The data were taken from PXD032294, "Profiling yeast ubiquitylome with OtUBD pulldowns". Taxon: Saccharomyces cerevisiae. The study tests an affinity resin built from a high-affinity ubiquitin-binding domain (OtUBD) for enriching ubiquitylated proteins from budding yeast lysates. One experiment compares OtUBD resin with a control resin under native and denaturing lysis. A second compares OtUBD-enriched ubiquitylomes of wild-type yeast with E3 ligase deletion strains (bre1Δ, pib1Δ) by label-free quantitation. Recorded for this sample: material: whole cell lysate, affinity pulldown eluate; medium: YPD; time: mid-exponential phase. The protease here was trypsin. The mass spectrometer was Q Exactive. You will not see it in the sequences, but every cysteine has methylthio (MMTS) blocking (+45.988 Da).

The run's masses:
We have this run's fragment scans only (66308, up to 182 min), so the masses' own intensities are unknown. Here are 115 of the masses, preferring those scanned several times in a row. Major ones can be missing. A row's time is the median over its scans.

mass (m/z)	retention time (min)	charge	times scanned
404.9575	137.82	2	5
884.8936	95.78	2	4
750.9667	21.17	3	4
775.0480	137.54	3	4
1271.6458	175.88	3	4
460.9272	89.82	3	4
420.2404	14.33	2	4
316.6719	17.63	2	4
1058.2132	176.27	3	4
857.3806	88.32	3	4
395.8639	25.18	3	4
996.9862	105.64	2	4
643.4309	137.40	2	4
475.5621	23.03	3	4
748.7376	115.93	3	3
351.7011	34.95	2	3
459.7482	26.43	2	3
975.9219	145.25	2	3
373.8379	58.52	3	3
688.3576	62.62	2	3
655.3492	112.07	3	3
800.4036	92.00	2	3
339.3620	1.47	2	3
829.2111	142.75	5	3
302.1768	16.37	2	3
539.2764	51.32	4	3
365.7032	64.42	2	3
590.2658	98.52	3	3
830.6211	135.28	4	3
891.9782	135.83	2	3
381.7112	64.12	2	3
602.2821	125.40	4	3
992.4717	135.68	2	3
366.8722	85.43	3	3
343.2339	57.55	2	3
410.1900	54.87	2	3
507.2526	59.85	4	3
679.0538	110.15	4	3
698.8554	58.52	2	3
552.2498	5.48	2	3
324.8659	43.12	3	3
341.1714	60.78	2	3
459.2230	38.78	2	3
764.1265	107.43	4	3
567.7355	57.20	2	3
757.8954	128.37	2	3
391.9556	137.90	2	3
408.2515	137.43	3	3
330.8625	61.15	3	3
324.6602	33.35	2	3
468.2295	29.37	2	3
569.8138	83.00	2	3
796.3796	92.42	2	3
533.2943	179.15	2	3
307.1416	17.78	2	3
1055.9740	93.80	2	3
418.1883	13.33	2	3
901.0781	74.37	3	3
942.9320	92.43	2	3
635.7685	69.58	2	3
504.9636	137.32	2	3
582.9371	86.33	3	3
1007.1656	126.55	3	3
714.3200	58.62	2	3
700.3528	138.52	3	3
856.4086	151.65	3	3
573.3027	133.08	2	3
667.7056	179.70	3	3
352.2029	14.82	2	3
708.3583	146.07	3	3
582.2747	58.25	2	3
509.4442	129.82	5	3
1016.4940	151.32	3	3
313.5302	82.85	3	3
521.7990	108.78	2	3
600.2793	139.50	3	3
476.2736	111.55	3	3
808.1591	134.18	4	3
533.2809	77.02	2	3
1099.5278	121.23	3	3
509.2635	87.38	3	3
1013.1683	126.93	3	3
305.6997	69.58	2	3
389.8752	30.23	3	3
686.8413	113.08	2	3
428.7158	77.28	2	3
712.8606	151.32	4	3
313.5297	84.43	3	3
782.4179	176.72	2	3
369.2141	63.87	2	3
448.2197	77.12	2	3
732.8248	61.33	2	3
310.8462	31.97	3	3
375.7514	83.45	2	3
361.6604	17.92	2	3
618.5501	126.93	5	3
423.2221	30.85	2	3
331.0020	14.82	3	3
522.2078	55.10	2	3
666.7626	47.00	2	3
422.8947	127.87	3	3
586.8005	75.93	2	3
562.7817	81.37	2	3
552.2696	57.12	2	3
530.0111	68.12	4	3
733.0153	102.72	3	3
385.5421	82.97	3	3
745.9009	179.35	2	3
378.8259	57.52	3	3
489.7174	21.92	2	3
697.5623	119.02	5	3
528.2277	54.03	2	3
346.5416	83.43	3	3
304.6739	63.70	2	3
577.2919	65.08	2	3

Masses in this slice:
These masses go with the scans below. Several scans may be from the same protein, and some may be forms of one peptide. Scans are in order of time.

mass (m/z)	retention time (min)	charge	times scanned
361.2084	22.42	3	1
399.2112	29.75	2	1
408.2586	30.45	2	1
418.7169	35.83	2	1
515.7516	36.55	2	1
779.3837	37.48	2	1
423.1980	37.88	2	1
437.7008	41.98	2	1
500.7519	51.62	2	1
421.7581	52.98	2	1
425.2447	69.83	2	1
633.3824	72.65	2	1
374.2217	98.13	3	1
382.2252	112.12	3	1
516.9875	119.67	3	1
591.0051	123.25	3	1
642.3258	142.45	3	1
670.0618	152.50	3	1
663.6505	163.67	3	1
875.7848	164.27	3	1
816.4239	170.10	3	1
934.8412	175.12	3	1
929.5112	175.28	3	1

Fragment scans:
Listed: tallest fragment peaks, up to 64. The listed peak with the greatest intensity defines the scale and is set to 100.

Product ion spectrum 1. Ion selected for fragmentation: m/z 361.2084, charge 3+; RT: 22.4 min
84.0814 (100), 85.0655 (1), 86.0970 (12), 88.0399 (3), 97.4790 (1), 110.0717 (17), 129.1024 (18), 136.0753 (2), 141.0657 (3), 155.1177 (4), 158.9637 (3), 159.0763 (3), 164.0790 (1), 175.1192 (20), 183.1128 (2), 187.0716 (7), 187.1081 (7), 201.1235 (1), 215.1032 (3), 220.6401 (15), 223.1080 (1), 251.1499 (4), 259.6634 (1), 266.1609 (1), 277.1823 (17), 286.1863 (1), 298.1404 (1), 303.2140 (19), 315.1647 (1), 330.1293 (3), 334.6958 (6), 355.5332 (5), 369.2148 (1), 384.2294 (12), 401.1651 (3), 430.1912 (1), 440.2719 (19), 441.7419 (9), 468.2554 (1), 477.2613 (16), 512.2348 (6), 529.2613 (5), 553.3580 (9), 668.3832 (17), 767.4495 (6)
Suggested sequence: KADVDLHKR (prob. 99%)
From: Small ribosomal subunit protein uS13A (RPS18A, P0CX55)
Marked peaks: 175.12 -> y1, 303.21 -> y2, 440.27 -> y3, 220.64 -> y3++, 553.36 -> y4, 277.18 -> y4++, 668.38 -> y5, 334.70 -> y5++, 767.45 -> y6, 384.23 -> y6++, 441.74 -> y7++, 477.26 -> y8++, 315.16 -> b3, 529.26 -> b5, 286.19 -> y2-NH3, 468.26 -> y8-H2O++, 183.11 -> b2-NH3, 298.14 -> b3-NH3, 512.23 -> b5-NH3, 355.53 -> precursor-NH3+++, 159.08 -> int. AD-CO, 187.07 -> int. AD, 187.11 -> int. DV-CO, 215.10 -> int. DV, 251.15 -> int. LH, 266.16 -> int. HK, 330.13 -> int. DVD, 401.17 -> int. ADVD, 84.08 -> imm(K-NH3), 86.10 -> imm(L/I), 88.04 -> imm(D), 110.07 -> imm(H)

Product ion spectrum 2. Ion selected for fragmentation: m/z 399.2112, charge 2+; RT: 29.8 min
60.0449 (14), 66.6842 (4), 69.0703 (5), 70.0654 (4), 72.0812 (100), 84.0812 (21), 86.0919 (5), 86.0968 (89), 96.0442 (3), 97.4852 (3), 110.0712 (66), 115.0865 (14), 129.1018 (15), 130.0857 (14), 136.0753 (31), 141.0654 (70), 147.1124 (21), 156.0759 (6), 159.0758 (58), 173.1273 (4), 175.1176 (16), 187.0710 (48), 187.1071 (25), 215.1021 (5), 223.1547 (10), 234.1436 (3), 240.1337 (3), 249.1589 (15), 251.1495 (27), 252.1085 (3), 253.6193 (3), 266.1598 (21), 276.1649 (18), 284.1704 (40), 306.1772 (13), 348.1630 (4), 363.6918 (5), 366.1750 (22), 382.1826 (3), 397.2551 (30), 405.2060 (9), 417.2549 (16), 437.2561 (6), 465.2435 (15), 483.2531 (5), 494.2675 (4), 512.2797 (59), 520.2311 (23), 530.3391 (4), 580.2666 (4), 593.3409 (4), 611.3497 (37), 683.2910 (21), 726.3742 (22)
Suggested sequence: ADVDLHK (prob. 99%)
From: Small ribosomal subunit protein uS13A (RPS18A, P0CX55)
Marked peaks: 147.11 -> y1, 284.17 -> y2, 397.26 -> y3, 512.28 -> y4, 611.35 -> y5, 306.18 -> y5++, 726.37 -> y6, 363.69 -> y6++, 187.07 -> b2, 129.10 -> y1-H2O, 130.09 -> y1-NH3, 266.16 -> y2-H2O, 494.27 -> y4-H2O, 593.34 -> y5-H2O, 159.08 -> a2, 187.11 -> int. DV-CO, 215.10 -> int. DV, 223.15 -> int. LH-CO, 251.15 -> int. LH, 366.18 -> int. DLH, 465.24 -> int. VDLH, 72.08 -> imm(V), 84.08 -> imm(K-NH3), 86.10 -> imm(L/I), 110.07 -> imm(H)

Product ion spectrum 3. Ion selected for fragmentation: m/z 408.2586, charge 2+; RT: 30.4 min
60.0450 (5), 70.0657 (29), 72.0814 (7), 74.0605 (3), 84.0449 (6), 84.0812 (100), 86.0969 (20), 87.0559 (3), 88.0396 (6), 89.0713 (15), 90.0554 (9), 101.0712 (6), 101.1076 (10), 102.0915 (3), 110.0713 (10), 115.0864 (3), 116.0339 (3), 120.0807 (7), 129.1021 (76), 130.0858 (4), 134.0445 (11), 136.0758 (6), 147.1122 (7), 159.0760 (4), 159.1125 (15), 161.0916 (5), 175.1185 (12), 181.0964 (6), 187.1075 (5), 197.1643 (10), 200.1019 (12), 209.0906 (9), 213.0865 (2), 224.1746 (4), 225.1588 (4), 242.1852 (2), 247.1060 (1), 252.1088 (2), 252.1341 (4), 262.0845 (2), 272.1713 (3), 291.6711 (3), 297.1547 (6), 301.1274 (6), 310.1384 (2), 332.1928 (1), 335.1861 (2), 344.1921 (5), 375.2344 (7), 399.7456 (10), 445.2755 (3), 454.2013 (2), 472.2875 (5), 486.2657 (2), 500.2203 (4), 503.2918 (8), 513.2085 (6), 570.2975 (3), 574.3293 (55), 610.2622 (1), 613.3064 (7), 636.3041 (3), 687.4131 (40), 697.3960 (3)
Suggested sequence: KLAQSIR (prob. 99%)
From: C-1-tetrahydrofolate synthase, mitochondrial (MIS1, P09440)
Marked peaks: 175.12 -> y1, 375.23 -> y3, 503.29 -> y4, 574.33 -> y5, 687.41 -> y6, 242.19 -> b2, 486.27 -> y4-NH3, 224.17 -> b2-H2O, 225.16 -> b2-NH3, 101.11 -> a1, 399.75 -> precursor-NH3++, 60.05 -> imm(S), 84.04 -> imm(Q-NH3), 84.08 -> imm(K-NH3), 86.10 -> imm(L/I), 101.07 -> imm(Q)

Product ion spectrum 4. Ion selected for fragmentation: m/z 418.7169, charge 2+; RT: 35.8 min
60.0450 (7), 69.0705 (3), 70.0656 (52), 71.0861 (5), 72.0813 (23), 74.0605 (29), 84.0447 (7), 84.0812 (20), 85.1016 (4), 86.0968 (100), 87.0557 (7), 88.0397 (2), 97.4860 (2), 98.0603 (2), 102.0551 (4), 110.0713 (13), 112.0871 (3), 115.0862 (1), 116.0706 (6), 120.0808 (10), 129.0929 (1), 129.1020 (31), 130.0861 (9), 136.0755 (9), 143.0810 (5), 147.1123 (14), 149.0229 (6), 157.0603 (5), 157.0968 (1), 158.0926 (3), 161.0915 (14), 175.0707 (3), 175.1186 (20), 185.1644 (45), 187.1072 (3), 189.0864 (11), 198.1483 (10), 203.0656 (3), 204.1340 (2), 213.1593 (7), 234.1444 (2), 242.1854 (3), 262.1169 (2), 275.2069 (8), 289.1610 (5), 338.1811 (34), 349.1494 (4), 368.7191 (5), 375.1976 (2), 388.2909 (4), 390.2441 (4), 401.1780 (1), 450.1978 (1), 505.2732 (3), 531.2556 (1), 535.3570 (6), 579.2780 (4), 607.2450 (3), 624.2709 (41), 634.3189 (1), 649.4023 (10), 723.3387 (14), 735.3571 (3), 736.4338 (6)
Suggested sequence: IVGNDYR (prob. 90%)
From: Urea amidolyase (DUR1,2, P32528)
Marked peaks: 175.12 -> y1, 338.18 -> y2, 624.27 -> y5, 723.34 -> y6, 213.16 -> b2, 158.09 -> y1-NH3, 607.25 -> y5-NH3, 185.16 -> a2, 242.19 -> a3, 129.10 -> int. VG-CO, 157.10 -> int. VG, 72.08 -> imm(V), 86.10 -> imm(L/I), 87.06 -> imm(N), 88.04 -> imm(D), 112.09 -> imm(R-NH3), 136.08 -> imm(Y)

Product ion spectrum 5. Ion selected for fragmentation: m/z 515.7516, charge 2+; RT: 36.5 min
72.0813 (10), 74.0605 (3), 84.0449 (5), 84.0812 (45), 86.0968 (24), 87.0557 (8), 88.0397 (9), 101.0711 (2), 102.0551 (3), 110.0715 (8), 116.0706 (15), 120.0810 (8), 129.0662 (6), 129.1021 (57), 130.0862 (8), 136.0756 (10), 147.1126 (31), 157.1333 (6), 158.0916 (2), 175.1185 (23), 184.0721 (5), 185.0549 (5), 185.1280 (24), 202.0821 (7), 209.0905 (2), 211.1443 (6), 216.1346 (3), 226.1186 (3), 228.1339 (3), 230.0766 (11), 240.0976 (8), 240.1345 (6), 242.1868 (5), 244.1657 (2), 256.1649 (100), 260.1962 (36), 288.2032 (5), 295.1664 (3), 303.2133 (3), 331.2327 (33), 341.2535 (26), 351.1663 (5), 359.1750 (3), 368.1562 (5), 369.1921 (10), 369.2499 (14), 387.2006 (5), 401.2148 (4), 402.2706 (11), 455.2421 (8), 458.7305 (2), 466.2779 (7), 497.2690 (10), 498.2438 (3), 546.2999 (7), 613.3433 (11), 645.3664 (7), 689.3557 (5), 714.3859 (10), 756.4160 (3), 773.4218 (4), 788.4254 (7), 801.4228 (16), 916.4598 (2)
Suggested sequence: NDSTFYKR (prob. 99%)
From: C-1-tetrahydrofolate synthase, mitochondrial (MIS1, P09440)
Marked peaks: 175.12 -> y1, 303.21 -> y2, 466.28 -> y3, 613.34 -> y4, 714.39 -> y5, 801.42 -> y6, 401.21 -> y6++, 458.73 -> y7++, 230.08 -> b2, 158.09 -> y1-NH3, 87.06 -> a1, 202.08 -> a2, 74.06 -> imm(T), 84.08 -> imm(K-NH3), 88.04 -> imm(D), 120.08 -> imm(F), 136.08 -> imm(Y)

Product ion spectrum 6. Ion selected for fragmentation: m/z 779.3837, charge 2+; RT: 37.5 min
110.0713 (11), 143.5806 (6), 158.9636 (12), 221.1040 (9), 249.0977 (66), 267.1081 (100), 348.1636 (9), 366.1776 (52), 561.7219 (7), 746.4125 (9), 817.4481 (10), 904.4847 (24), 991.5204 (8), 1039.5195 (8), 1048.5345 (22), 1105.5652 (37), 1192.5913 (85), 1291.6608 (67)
Suggested sequence: EHVSGGSSAGSASVVAR (prob. 99%)
From: Urea amidolyase (DUR1,2, P32528)
Marked peaks: 746.41 -> y8, 817.45 -> y9, 904.48 -> y10, 991.52 -> y11, 1048.53 -> y12, 1105.57 -> y13, 1192.59 -> y14, 1291.66 -> y15, 267.11 -> b2, 366.18 -> b3, 249.10 -> b2-H2O, 348.16 -> b3-H2O, 110.07 -> imm(H)

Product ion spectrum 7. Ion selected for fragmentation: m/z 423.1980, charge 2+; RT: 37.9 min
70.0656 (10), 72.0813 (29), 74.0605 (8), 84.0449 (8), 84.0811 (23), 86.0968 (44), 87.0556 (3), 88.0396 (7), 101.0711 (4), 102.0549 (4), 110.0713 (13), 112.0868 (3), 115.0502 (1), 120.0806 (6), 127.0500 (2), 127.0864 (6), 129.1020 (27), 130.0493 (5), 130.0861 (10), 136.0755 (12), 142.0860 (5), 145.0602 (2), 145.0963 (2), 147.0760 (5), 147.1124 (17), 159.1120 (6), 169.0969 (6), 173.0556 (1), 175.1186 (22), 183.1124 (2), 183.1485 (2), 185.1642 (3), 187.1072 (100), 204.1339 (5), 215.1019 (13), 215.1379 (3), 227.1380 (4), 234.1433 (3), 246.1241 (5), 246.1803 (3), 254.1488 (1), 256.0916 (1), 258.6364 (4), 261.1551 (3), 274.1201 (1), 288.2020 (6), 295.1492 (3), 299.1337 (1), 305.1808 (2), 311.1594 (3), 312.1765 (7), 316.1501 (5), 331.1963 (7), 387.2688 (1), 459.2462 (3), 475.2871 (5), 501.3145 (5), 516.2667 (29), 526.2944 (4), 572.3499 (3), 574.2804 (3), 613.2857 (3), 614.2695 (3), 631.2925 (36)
Suggested sequence: DVDGFHR (prob. 99%)
From: C-1-tetrahydrofolate synthase, mitochondrial (MIS1, P09440)
Marked peaks: 175.12 -> y1, 312.18 -> y2, 459.25 -> y3, 516.27 -> y4, 258.64 -> y4++, 631.29 -> y5, 316.15 -> y5++, 215.10 -> b2, 295.15 -> y2-NH3, 613.29 -> y5-H2O, 614.27 -> y5-NH3, 88.04 -> a1, 187.11 -> a2, 145.06 -> int. DG-CO, 173.06 -> int. DG, 72.08 -> imm(V), 110.07 -> imm(H), 112.09 -> imm(R-NH3), 120.08 -> imm(F)

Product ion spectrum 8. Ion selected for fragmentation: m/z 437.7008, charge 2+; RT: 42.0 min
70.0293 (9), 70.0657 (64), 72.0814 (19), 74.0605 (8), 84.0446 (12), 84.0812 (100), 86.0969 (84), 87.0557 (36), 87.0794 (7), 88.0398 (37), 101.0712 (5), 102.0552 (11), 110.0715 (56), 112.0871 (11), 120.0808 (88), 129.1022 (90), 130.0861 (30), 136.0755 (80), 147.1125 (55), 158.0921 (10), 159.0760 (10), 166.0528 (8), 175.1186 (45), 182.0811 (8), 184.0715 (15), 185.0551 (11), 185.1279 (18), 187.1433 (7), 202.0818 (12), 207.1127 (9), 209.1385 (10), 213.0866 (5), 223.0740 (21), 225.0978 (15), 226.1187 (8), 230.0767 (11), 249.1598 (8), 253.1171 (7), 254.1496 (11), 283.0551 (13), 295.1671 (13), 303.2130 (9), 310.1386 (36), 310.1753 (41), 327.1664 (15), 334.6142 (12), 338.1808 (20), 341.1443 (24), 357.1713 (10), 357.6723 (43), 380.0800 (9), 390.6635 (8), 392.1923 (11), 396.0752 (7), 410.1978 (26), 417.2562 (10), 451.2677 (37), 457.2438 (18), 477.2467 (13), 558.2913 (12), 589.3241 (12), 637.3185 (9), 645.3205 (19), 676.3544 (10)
Against scan 5, the neutral mass is about 156.10 Da lighter. The peaks in common include scan 5's b2. Shifted by that mass: that scan's y2 to 147.11 (y1 here), y3 to 310.18 (y2 here), y4 to 457.24 (y3 here), y5 to 558.29 (y4 here), y6 to 645.32 (y5 here).
Suggested sequence: NDSTFYK (prob. 99%)
From: C-1-tetrahydrofolate synthase, mitochondrial (MIS1, P09440)
Marked peaks: 147.11 -> y1, 310.18 -> y2, 457.24 -> y3, 558.29 -> y4, 645.32 -> y5, 230.08 -> b2, 129.10 -> y1-H2O, 130.09 -> y1-NH3, 87.06 -> a1, 202.08 -> a2, 74.06 -> imm(T), 84.08 -> imm(K-NH3), 88.04 -> imm(D), 120.08 -> imm(F), 136.08 -> imm(Y)

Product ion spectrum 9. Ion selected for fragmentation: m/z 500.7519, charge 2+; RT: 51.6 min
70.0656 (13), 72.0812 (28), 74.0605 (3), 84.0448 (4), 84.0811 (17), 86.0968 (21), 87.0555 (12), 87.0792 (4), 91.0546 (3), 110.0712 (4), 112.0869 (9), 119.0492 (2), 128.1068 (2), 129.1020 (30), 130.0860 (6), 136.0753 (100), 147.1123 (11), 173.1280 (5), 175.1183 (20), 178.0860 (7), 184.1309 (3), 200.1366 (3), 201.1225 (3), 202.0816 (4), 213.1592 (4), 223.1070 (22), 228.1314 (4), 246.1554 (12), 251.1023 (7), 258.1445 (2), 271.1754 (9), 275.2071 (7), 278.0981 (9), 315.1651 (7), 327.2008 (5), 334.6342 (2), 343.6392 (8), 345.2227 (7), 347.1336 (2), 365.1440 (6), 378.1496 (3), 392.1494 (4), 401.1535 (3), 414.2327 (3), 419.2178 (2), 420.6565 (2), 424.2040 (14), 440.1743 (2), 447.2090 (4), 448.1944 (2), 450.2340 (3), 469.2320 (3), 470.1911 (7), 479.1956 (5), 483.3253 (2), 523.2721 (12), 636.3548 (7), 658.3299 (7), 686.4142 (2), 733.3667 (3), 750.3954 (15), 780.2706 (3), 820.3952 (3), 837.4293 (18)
Suggested sequence: YSNLVCKK (prob. 99%)
From: Small ribosomal subunit protein uS13A (RPS18A, P0CX55)
Marked peaks: 147.11 -> y1, 275.21 -> y2, 424.20 -> y3, 523.27 -> y4, 636.35 -> y5, 750.40 -> y6, 837.43 -> y7, 419.22 -> y7++, 251.10 -> b2, 365.14 -> b3, 129.10 -> y1-H2O, 130.09 -> y1-NH3, 733.37 -> y6-NH3, 820.40 -> y7-NH3, 347.13 -> b3-H2O, 223.11 -> a2, 200.14 -> int. NL-CO, 202.08 -> int. SN, 213.16 -> int. LV, 228.13 -> int. NL, 278.10 -> int. CK, 315.17 -> int. SNL, 327.20 -> int. NLV, 414.23 -> int. SNLV, 72.08 -> imm(V), 84.08 -> imm(K-NH3), 86.10 -> imm(L/I), 87.06 -> imm(N), 136.08 -> imm(Y)

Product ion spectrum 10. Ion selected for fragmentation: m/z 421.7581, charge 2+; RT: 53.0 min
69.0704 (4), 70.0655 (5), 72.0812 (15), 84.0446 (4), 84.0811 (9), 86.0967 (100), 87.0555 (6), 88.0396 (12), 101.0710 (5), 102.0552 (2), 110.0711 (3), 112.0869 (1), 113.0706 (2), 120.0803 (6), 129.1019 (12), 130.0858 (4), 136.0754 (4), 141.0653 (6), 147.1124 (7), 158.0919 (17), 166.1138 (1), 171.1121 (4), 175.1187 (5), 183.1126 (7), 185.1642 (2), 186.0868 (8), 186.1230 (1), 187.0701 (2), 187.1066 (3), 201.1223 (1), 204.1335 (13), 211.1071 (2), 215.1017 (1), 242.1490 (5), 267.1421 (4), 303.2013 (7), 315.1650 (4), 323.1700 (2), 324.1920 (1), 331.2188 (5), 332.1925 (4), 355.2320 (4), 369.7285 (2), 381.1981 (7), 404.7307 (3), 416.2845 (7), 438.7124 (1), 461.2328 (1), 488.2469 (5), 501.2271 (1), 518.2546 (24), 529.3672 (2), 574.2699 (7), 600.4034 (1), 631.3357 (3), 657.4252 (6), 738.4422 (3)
Suggested sequence: NAGAIIVGK (prob. 99%)
From: Urea amidolyase (DUR1,2, P32528)
Marked peaks: 147.11 -> y1, 204.13 -> y2, 303.20 -> y3, 416.28 -> y4, 529.37 -> y5, 600.40 -> y6, 657.43 -> y7, 186.09 -> b2, 129.10 -> y1-H2O, 130.09 -> y1-NH3, 186.12 -> y2-H2O, 187.11 -> y2-NH3, 87.06 -> a1, 158.09 -> a2, 242.15 -> int. GAI, 355.23 -> int. GAII, 72.08 -> imm(V), 84.08 -> imm(K-NH3), 86.10 -> imm(L/I)

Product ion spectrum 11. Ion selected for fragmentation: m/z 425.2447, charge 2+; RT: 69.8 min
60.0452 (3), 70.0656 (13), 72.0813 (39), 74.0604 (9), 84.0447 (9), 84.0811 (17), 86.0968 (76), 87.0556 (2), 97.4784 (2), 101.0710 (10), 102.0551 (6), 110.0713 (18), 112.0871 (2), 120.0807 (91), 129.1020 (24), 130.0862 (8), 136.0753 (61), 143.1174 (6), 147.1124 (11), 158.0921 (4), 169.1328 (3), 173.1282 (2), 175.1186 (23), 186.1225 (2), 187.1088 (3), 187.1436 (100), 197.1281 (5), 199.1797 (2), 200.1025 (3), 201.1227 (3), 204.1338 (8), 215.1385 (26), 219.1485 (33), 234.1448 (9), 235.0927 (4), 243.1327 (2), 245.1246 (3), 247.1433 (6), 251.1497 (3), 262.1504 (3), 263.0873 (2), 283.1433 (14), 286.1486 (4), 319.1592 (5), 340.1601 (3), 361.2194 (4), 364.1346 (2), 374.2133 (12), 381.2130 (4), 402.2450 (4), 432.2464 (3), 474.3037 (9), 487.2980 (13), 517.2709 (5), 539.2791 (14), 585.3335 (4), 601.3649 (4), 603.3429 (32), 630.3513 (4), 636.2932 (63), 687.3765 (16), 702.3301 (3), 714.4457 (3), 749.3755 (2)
Suggested sequence: FVEIVSR (prob. 98%)
From: Anaphase-promoting complex subunit 11 (APC11, Q12157)
Marked peaks: 175.12 -> y1, 262.15 -> y2, 361.22 -> y3, 474.30 -> y4, 603.34 -> y5, 247.14 -> b2, 158.09 -> y1-NH3, 245.12 -> y2-NH3, 585.33 -> y5-H2O, 219.15 -> a2, 60.05 -> imm(S), 72.08 -> imm(V), 84.04 -> imm(E-H2O), 86.10 -> imm(L/I), 102.06 -> imm(E), 112.09 -> imm(R-NH3), 120.08 -> imm(F)

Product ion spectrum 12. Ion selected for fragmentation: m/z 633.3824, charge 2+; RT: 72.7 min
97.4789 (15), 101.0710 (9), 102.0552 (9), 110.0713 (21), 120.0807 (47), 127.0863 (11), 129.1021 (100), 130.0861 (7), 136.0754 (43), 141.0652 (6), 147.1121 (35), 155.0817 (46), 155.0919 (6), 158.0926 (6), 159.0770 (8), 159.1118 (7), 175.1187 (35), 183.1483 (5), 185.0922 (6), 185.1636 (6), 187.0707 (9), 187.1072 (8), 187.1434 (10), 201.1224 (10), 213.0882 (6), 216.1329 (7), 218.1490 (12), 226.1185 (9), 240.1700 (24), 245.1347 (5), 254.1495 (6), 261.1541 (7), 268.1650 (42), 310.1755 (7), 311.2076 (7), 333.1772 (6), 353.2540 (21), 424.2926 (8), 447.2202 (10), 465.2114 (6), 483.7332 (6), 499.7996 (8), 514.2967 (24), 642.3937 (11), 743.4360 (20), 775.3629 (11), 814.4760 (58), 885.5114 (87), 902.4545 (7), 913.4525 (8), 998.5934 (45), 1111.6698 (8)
Suggested sequence: GPILAATKPLER (prob. 99%)
From: Mitochondrial distribution and morphology protein 12 (MDM12, Q92328)
Marked peaks: 175.12 -> y1, 514.30 -> y4, 642.39 -> y5, 743.44 -> y6, 814.48 -> y7, 885.51 -> y8, 998.59 -> y9, 499.80 -> y9++, 1111.67 -> y10, 155.08 -> b2, 268.17 -> b3, 158.09 -> y1-NH3, 127.09 -> a2, 240.17 -> a3, 102.06 -> imm(E)

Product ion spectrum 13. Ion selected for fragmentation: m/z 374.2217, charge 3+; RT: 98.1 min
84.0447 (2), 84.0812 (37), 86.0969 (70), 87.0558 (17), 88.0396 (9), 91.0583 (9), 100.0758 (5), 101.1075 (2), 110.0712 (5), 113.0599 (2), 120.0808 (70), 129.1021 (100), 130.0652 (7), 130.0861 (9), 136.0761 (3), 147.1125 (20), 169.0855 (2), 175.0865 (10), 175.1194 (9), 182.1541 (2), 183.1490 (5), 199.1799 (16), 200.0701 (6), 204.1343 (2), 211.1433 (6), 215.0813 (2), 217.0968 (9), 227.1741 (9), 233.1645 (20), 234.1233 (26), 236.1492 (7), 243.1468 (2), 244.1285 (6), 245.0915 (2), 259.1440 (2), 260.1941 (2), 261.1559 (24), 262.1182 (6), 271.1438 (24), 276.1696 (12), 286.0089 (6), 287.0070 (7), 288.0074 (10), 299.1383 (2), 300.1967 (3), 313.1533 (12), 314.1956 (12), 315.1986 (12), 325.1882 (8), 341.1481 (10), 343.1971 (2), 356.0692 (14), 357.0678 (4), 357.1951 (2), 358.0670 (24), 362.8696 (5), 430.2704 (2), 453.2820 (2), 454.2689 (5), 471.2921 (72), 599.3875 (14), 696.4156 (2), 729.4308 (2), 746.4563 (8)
Suggested sequence: NFLFKPLNK (prob. 99%)
From: Actin-related protein 7 (ARP7, Q12406)
Marked peaks: 147.11 -> y1, 261.16 -> y2, 471.29 -> y4, 236.15 -> y4++, 599.39 -> y5, 300.20 -> y5++, 746.46 -> y6, 430.27 -> y7++, 262.12 -> b2, 129.10 -> y1-H2O, 130.09 -> y1-NH3, 243.15 -> y2-H2O, 244.13 -> y2-NH3, 453.28 -> y4-H2O, 454.27 -> y4-NH3, 729.43 -> y6-NH3, 245.09 -> b2-NH3, 357.20 -> b3-H2O, 87.06 -> a1, 234.12 -> a2, 183.15 -> int. PL-CO, 211.14 -> int. PL, 276.17 -> int. FK, 325.19 -> int. PLN, 84.08 -> imm(K-NH3), 86.10 -> imm(L/I), 101.11 -> imm(K), 120.08 -> imm(F)

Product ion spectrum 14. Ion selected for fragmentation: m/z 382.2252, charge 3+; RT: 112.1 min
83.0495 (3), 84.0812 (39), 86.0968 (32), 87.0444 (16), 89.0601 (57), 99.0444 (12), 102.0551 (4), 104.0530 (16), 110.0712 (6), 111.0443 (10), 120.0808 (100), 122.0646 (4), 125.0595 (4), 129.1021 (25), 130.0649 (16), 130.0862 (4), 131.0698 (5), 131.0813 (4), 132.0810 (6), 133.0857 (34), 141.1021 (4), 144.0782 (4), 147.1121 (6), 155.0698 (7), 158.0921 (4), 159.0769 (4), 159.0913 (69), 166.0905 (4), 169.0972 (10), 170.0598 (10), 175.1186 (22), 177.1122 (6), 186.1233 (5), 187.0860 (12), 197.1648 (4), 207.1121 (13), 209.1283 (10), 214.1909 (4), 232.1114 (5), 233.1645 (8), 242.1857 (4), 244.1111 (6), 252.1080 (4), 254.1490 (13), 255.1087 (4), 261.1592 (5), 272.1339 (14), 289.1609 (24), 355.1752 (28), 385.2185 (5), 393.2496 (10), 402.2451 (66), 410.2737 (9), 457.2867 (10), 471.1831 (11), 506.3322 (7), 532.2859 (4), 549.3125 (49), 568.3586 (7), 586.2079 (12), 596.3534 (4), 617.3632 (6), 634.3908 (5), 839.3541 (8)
Suggested sequence: KIPAWFLNR (prob. 99%)
From: Small ribosomal subunit protein uS13A (RPS18A, P0CX55)
Marked peaks: 175.12 -> y1, 289.16 -> y2, 402.25 -> y3, 549.31 -> y4, 242.19 -> b2, 410.27 -> b4, 596.35 -> b5, 158.09 -> y1-NH3, 272.13 -> y2-NH3, 385.22 -> y3-NH3, 532.29 -> y4-NH3, 393.25 -> b4-NH3, 214.19 -> a2, 568.36 -> a5, 141.10 -> int. PA-CO, 169.10 -> int. PA, 233.16 -> int. FL-CO, 261.16 -> int. FL, 355.18 -> int. PAW, 84.08 -> imm(K-NH3), 86.10 -> imm(L/I), 120.08 -> imm(F), 159.09 -> imm(W)

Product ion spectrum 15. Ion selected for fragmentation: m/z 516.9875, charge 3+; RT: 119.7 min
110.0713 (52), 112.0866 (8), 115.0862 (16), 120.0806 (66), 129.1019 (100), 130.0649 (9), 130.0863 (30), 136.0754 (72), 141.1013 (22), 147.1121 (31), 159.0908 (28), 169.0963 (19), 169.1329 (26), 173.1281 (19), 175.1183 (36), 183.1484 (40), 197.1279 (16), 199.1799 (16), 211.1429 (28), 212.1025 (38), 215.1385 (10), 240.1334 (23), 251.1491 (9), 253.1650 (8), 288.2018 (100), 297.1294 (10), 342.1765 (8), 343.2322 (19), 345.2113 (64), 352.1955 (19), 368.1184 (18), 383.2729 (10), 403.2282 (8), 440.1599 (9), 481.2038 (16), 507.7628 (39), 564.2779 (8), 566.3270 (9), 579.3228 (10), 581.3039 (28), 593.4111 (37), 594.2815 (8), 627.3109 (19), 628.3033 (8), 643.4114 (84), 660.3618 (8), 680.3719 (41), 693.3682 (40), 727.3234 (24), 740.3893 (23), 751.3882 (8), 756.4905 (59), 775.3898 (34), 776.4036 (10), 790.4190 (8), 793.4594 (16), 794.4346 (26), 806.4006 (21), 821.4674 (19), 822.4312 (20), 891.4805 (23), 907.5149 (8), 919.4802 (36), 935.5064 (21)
Suggested sequence: VPAALNNLIGLKPTK (prob. 99%)
From: Urea amidolyase (DUR1,2, P32528)
Marked peaks: 147.11 -> y1, 345.21 -> y3, 643.41 -> y6, 756.49 -> y7, 197.13 -> b2, 566.33 -> b6, 680.37 -> b7, 793.46 -> b8, 129.10 -> y1-H2O, 130.09 -> y1-NH3, 169.13 -> a2, 240.13 -> int. PAA, 342.18 -> int. LNN, 581.30 -> int. PAALNN

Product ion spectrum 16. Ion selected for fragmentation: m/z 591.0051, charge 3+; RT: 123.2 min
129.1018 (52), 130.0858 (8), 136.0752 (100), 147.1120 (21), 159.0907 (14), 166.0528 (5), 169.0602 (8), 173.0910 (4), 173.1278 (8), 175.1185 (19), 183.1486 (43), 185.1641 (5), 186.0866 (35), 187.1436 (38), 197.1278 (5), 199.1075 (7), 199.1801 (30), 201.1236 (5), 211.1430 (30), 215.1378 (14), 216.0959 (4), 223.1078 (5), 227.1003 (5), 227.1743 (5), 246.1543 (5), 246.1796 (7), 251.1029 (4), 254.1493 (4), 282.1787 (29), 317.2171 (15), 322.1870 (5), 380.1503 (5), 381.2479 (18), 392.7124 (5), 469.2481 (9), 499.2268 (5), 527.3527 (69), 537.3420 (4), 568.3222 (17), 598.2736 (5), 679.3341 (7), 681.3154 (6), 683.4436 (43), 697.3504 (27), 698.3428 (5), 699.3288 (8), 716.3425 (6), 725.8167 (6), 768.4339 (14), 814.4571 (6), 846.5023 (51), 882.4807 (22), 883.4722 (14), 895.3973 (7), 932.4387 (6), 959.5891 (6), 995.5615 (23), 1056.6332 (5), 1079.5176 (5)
Suggested sequence: ENKETLPLYGVPIAVK (prob. 99%)
From: Urea amidolyase (DUR1,2, P32528)
Marked peaks: 147.11 -> y1, 246.18 -> y2, 317.22 -> y3, 527.35 -> y5, 683.44 -> y7, 846.50 -> y8, 959.59 -> y9, 1056.63 -> y10, 129.10 -> y1-H2O, 130.09 -> y1-NH3, 697.35 -> b6-H2O, 216.10 -> a2, 254.15 -> int. GVP, 282.18 -> int. PIA, 381.25 -> int. VPIA, 136.08 -> imm(Y)
Probably co-isolated: GQLNTVVFFR, 2+, precursor 590.83. Ions: 175.12 -> y1, 186.09 -> b2, 322.19 -> y2, 568.32 -> y4, 768.43 -> y6, 882.48 -> y7, 995.56 -> y8

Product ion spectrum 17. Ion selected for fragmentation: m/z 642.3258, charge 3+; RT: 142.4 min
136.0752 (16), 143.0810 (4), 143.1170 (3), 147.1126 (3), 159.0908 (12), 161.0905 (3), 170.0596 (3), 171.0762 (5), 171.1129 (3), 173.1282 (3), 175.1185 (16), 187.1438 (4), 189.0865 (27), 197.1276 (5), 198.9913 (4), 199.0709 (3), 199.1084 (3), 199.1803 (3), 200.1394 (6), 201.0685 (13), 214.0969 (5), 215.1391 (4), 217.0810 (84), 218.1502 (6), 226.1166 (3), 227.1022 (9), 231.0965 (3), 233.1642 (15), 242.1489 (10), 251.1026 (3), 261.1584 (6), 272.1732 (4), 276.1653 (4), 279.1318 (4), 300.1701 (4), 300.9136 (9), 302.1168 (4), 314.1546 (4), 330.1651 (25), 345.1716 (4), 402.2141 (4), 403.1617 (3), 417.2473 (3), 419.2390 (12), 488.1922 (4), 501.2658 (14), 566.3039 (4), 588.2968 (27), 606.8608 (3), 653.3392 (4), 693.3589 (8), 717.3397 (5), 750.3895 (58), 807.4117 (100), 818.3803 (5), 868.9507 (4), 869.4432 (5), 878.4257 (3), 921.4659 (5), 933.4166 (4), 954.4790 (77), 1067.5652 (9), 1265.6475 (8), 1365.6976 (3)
Suggested sequence: STMLQVSEKDLFELER (prob. 70%) or other (prob. 30%)
From: Actin-related protein 7 (ARP7, Q12406), if the peptide is right
Marked peaks: 175.12 -> y1, 417.25 -> y3, 693.36 -> y5, 921.47 -> y7, 1265.65 -> y10, 868.95 -> y14++, 189.09 -> b2, 171.08 -> b2-H2O, 302.12 -> b3-H2O, 161.09 -> a2

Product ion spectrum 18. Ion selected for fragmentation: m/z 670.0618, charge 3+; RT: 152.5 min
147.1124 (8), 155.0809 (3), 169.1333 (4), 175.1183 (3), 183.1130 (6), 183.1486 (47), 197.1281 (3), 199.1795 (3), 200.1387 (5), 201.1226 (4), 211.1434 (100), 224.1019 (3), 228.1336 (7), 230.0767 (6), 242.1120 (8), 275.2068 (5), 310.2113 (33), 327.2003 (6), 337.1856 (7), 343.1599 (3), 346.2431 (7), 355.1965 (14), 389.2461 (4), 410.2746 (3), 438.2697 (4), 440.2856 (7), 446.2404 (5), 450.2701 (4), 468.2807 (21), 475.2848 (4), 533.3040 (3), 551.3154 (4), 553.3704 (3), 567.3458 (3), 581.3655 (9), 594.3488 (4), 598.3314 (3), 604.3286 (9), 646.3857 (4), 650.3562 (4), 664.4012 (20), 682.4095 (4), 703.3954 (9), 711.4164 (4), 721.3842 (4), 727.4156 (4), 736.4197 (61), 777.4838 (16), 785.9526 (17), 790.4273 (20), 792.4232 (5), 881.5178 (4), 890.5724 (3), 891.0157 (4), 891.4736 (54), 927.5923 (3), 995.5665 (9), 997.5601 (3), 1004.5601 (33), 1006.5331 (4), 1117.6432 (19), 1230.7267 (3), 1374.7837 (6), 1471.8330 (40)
Suggested sequence: AGVPLVPGSLLITSVEEAKK (prob. 99%)
From: Urea amidolyase (DUR1,2, P32528)
Marked peaks: 147.11 -> y1, 275.21 -> y2, 346.24 -> y3, 475.28 -> y4, 604.33 -> y5, 703.40 -> y6, 790.43 -> y7, 891.47 -> y8, 446.24 -> y8++, 1004.56 -> y9, 1117.64 -> y10, 1230.73 -> y11, 1374.78 -> y13, 1471.83 -> y14, 736.42 -> y14++, 785.95 -> y15++, 891.02 -> y17++, 594.35 -> y17+++, 228.13 -> b3, 438.27 -> b5, 727.42 -> y14-H2O++, 200.14 -> a3, 410.27 -> a5, 155.08 -> int. PG, 169.13 -> int. VP-CO, 183.11 -> int. SL-H2O, 183.15 -> int. PL-CO, 197.13 -> int. VP, 201.12 -> int. SL, 211.14 -> int. PL, 224.10 -> int. PGS-H2O, 242.11 -> int. PGS, 310.21 -> int. VPL, 355.20 -> int. PGSL, 468.28 -> int. PGSLL, 551.32 -> int. PLVPGS, 581.37 -> int. PGSLLI

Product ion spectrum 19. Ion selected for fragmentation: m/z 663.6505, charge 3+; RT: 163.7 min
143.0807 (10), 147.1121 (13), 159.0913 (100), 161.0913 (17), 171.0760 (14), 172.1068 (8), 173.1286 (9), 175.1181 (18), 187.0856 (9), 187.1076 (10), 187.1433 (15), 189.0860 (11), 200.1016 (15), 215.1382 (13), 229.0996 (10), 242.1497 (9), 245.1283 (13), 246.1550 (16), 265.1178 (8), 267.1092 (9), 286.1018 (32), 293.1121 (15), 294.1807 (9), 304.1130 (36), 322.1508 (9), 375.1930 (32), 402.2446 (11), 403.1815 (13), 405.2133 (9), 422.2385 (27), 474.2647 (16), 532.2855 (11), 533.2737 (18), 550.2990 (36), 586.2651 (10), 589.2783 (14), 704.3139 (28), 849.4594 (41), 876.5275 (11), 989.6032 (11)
Suggested sequence: STDVWYEASTWIQQFK (prob. 99%)
From: Actin-related protein 7 (ARP7, Q12406)
Marked peaks: 147.11 -> y1, 294.18 -> y2, 422.24 -> y3, 550.30 -> y4, 849.46 -> y6, 189.09 -> b2, 304.11 -> b3, 403.18 -> b4, 405.21 -> y3-NH3, 532.29 -> y4-H2O, 533.27 -> y4-NH3, 171.08 -> b2-H2O, 286.10 -> b3-H2O, 161.09 -> a2, 242.15 -> int. IQ, 265.12 -> int. YE-CO, 293.11 -> int. YE, 159.09 -> imm(W)

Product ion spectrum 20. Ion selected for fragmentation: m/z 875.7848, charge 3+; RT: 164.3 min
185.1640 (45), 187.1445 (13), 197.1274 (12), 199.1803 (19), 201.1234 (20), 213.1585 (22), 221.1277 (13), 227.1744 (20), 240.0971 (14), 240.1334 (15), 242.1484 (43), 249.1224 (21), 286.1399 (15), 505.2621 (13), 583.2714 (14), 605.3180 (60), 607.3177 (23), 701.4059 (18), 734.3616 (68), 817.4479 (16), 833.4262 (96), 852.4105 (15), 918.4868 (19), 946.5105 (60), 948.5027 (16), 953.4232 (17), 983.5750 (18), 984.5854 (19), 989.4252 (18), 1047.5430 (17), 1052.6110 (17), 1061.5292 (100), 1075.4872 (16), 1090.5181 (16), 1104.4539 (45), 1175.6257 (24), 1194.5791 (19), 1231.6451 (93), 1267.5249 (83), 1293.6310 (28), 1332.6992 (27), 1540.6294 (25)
Suggested sequence: LQVEHPITEM(+15.99)VTGLDLVEWMIR (prob. 99%)
From: Urea amidolyase (DUR1,2, P32528)
Marked peaks: 605.32 -> y4, 734.36 -> y5, 833.43 -> y6, 946.51 -> y7, 1061.53 -> y8, 1231.65 -> y10, 1332.70 -> y11, 242.15 -> b2, 607.32 -> b5, 817.45 -> b7, 918.49 -> b8, 1047.54 -> b9, 1194.58 -> b10, 1293.63 -> b11, 185.16 -> int. LV-CO, 201.12 -> int. VT, 213.16 -> int. LV, 286.14 -> int. GLD

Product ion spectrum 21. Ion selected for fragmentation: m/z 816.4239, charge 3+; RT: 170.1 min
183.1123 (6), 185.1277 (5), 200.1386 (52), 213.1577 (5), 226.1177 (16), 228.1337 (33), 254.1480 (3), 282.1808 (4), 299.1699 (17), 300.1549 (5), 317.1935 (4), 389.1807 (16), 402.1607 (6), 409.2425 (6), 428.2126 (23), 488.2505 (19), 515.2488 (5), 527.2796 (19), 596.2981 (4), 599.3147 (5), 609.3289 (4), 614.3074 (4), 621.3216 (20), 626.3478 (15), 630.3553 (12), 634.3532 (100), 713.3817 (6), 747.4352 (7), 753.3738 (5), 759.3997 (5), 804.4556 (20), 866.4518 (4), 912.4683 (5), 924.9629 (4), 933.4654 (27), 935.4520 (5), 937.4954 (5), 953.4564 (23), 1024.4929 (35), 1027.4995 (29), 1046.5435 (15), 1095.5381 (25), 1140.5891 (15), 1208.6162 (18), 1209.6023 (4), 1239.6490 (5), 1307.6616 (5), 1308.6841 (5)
Suggested sequence: NIAEVVSQADIVIAACGIPQYVK (prob. 99%)
From: C-1-tetrahydrofolate synthase, mitochondrial (MIS1, P09440)
Marked peaks: 409.24 -> y3, 634.35 -> y5, 747.44 -> y6, 804.46 -> y7, 953.46 -> y8, 1024.49 -> y9, 1095.54 -> y10, 1208.62 -> y11, 1307.66 -> y12, 228.13 -> b2, 299.17 -> b3, 428.21 -> b4, 527.28 -> b5, 626.35 -> b6, 713.38 -> b7, 912.47 -> b9, 1027.50 -> b10, 1140.59 -> b11, 1239.65 -> b12, 596.30 -> y11-NH3++, 759.40 -> y14-H2O++, 609.33 -> b6-NH3, 200.14 -> a2, 185.13 -> int. IA, 213.16 -> int. IV, 226.12 -> int. PQ, 300.15 -> int. AEV, 389.18 -> int. PQY, 402.16 -> int. SQAD, 488.25 -> int. PQYV

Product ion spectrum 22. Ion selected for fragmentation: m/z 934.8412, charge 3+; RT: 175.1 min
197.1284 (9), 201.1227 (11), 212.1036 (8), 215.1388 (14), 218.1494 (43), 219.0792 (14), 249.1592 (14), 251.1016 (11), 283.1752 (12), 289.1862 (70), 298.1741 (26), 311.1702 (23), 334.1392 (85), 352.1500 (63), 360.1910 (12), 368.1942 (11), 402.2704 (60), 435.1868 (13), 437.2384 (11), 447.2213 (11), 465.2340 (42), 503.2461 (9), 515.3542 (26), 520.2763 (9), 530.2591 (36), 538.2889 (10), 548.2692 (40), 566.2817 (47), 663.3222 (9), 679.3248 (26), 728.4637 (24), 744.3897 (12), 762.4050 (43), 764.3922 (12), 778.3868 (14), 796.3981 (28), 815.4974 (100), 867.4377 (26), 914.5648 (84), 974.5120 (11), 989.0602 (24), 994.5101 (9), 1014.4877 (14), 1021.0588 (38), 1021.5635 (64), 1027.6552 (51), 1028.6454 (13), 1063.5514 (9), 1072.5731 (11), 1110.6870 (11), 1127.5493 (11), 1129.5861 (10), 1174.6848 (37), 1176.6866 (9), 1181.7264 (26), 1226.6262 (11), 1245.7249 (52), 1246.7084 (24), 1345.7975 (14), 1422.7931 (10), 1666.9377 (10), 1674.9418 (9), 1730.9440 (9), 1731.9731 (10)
Suggested sequence: TSYITPVPGGVGPMTVAM(+15.99)LVSNVLLAAK (prob. 99%)
From: C-1-tetrahydrofolate synthase, mitochondrial (MIS1, P09440)
Marked peaks: 218.15 -> y2, 289.19 -> y3, 402.27 -> y4, 515.35 -> y5, 728.46 -> y7, 815.50 -> y8, 914.56 -> y9, 1027.66 -> y10, 1174.68 -> y11, 1245.72 -> y12, 1730.94 -> y17, 1021.06 -> y21++, 352.15 -> b3, 465.23 -> b4, 566.28 -> b5, 762.41 -> b7, 1072.57 -> b11, 1129.59 -> b12, 201.12 -> y2-NH3, 1110.69 -> y11-CH4SO, 1181.73 -> y12-CH4SO, 989.06 -> y21-CH4SO++, 334.14 -> b3-H2O, 447.22 -> b4-H2O, 548.27 -> b5-H2O, 744.39 -> b7-H2O, 437.24 -> a4, 538.29 -> a5, 197.13 -> int. PV, 212.10 -> int. PGG, 215.14 -> int. IT, 219.08 -> int. AM(+15.99), 251.10 -> int. SY, 298.17 -> int. TPV, 311.17 -> int. VPGG, 368.19 -> int. PGGVG, 1021.56 -> y21++ isotope

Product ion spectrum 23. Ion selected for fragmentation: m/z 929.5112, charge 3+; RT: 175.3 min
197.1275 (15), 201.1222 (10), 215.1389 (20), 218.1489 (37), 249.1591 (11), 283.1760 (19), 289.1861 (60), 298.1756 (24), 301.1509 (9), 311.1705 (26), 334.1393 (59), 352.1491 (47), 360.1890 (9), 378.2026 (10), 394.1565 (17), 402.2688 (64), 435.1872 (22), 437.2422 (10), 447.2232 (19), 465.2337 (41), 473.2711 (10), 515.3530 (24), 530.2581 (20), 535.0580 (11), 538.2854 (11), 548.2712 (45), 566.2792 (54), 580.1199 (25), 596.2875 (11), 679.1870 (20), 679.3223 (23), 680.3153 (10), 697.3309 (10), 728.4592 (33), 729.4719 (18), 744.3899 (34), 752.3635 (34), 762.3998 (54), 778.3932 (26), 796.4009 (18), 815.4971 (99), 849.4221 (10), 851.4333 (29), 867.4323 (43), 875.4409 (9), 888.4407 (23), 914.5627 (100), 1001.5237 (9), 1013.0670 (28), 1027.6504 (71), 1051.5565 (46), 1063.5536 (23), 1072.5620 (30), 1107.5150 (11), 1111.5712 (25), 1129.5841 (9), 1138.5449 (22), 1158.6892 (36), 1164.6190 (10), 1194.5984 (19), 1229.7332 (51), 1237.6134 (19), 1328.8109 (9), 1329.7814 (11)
Compared with scan 22, the neutral mass is about 15.99 Da lighter. Recurring here: scan 22's y2, y3, y4, y5, y7, y8, y9 and y10. Shifted by that mass, divided by the ion's charge: that scan's y11 to 1158.69, y12 to 1229.73, y21++ to 1013.07.
Suggested sequence: TSYITPVPGGVGPMTVAMLVSNVLLAAK (prob. 99%)
From: C-1-tetrahydrofolate synthase, mitochondrial (MIS1, P09440)
Marked peaks: 218.15 -> y2, 289.19 -> y3, 402.27 -> y4, 515.35 -> y5, 728.46 -> y7, 815.50 -> y8, 914.56 -> y9, 1027.65 -> y10, 1158.69 -> y11, 1229.73 -> y12, 1013.07 -> y21++, 352.15 -> b3, 465.23 -> b4, 566.28 -> b5, 762.40 -> b7, 1072.56 -> b11, 1129.58 -> b12, 201.12 -> y2-NH3, 334.14 -> b3-H2O, 447.22 -> b4-H2O, 548.27 -> b5-H2O, 744.39 -> b7-H2O, 1111.57 -> b12-H2O, 538.29 -> a5, 197.13 -> int. PV, 215.14 -> int. IT, 298.18 -> int. TPV, 301.15 -> int. VSN, 311.17 -> int. VPGG, 360.19 -> int. YIT-H2O, 378.20 -> int. YIT

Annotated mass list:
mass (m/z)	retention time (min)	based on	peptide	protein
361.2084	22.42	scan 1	KADVDLHKR	RPS18A
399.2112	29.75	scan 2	ADVDLHK	RPS18A
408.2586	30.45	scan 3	KLAQSIR	MIS1
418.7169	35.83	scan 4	IVGNDYR	DUR1,2
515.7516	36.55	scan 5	NDSTFYKR	MIS1
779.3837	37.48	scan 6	EHVSGGSSAGSASVVAR	DUR1,2
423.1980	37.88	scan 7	DVDGFHR	MIS1
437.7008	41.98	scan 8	NDSTFYK	MIS1
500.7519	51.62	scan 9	YSNLVCKK	RPS18A
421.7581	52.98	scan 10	NAGAIIVGK	DUR1,2
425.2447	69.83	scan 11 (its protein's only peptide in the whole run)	FVEIVSR	APC11 (rests on one peptide)
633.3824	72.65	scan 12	GPILAATKPLER	MDM12
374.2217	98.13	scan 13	NFLFKPLNK	ARP7
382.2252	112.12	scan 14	KIPAWFLNR	RPS18A
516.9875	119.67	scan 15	VPAALNNLIGLKPTK	DUR1,2
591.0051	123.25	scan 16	ENKETLPLYGVPIAVK	DUR1,2
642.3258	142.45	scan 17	STMLQVSEKDLFELER (uncertain)	ARP7, if the peptide is right
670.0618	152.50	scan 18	AGVPLVPGSLLITSVEEAKK	DUR1,2
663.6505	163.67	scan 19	STDVWYEASTWIQQFK	ARP7
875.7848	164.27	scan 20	LQVEHPITEM(+15.99)VTGLDLVEWMIR	DUR1,2
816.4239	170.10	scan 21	NIAEVVSQADIVIAACGIPQYVK	MIS1
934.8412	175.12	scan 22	TSYITPVPGGVGPMTVAM(+15.99)LVSNVLLAAK	MIS1
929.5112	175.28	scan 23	TSYITPVPGGVGPMTVAMLVSNVLLAAK	MIS1

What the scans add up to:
- Scans 1, 2, 9 and 14: 4 peptides of Small ribosomal subunit protein uS13A (RPS18A, P0CX55). These scans cover residues 42-57 and 80-88 of its 146 residues.
- Scans 3, 5, 7, 8, 21, 22 and 23: 6 peptides of C-1-tetrahydrofolate synthase, mitochondrial (MIS1, P09440). These scans cover residues 42-48, 152-158, 230-252, 294-321 and 500-507 of its 975 residues.
- Scans 4, 6, 10, 15, 16, 18 and 20: 7 peptides of Urea amidolyase (DUR1,2, P32528). These scans cover residues 72-87, 120-128, 155-171, 188-202, 757-776, 924-945 and 1122-1128 of its 1835 residues.
- Scans 13 and 19: 2 peptides of Actin-related protein 7 (ARP7, Q12406). These scans cover residues 217-232 and 289-297 of its 477 residues. Scan 17 may belong here too.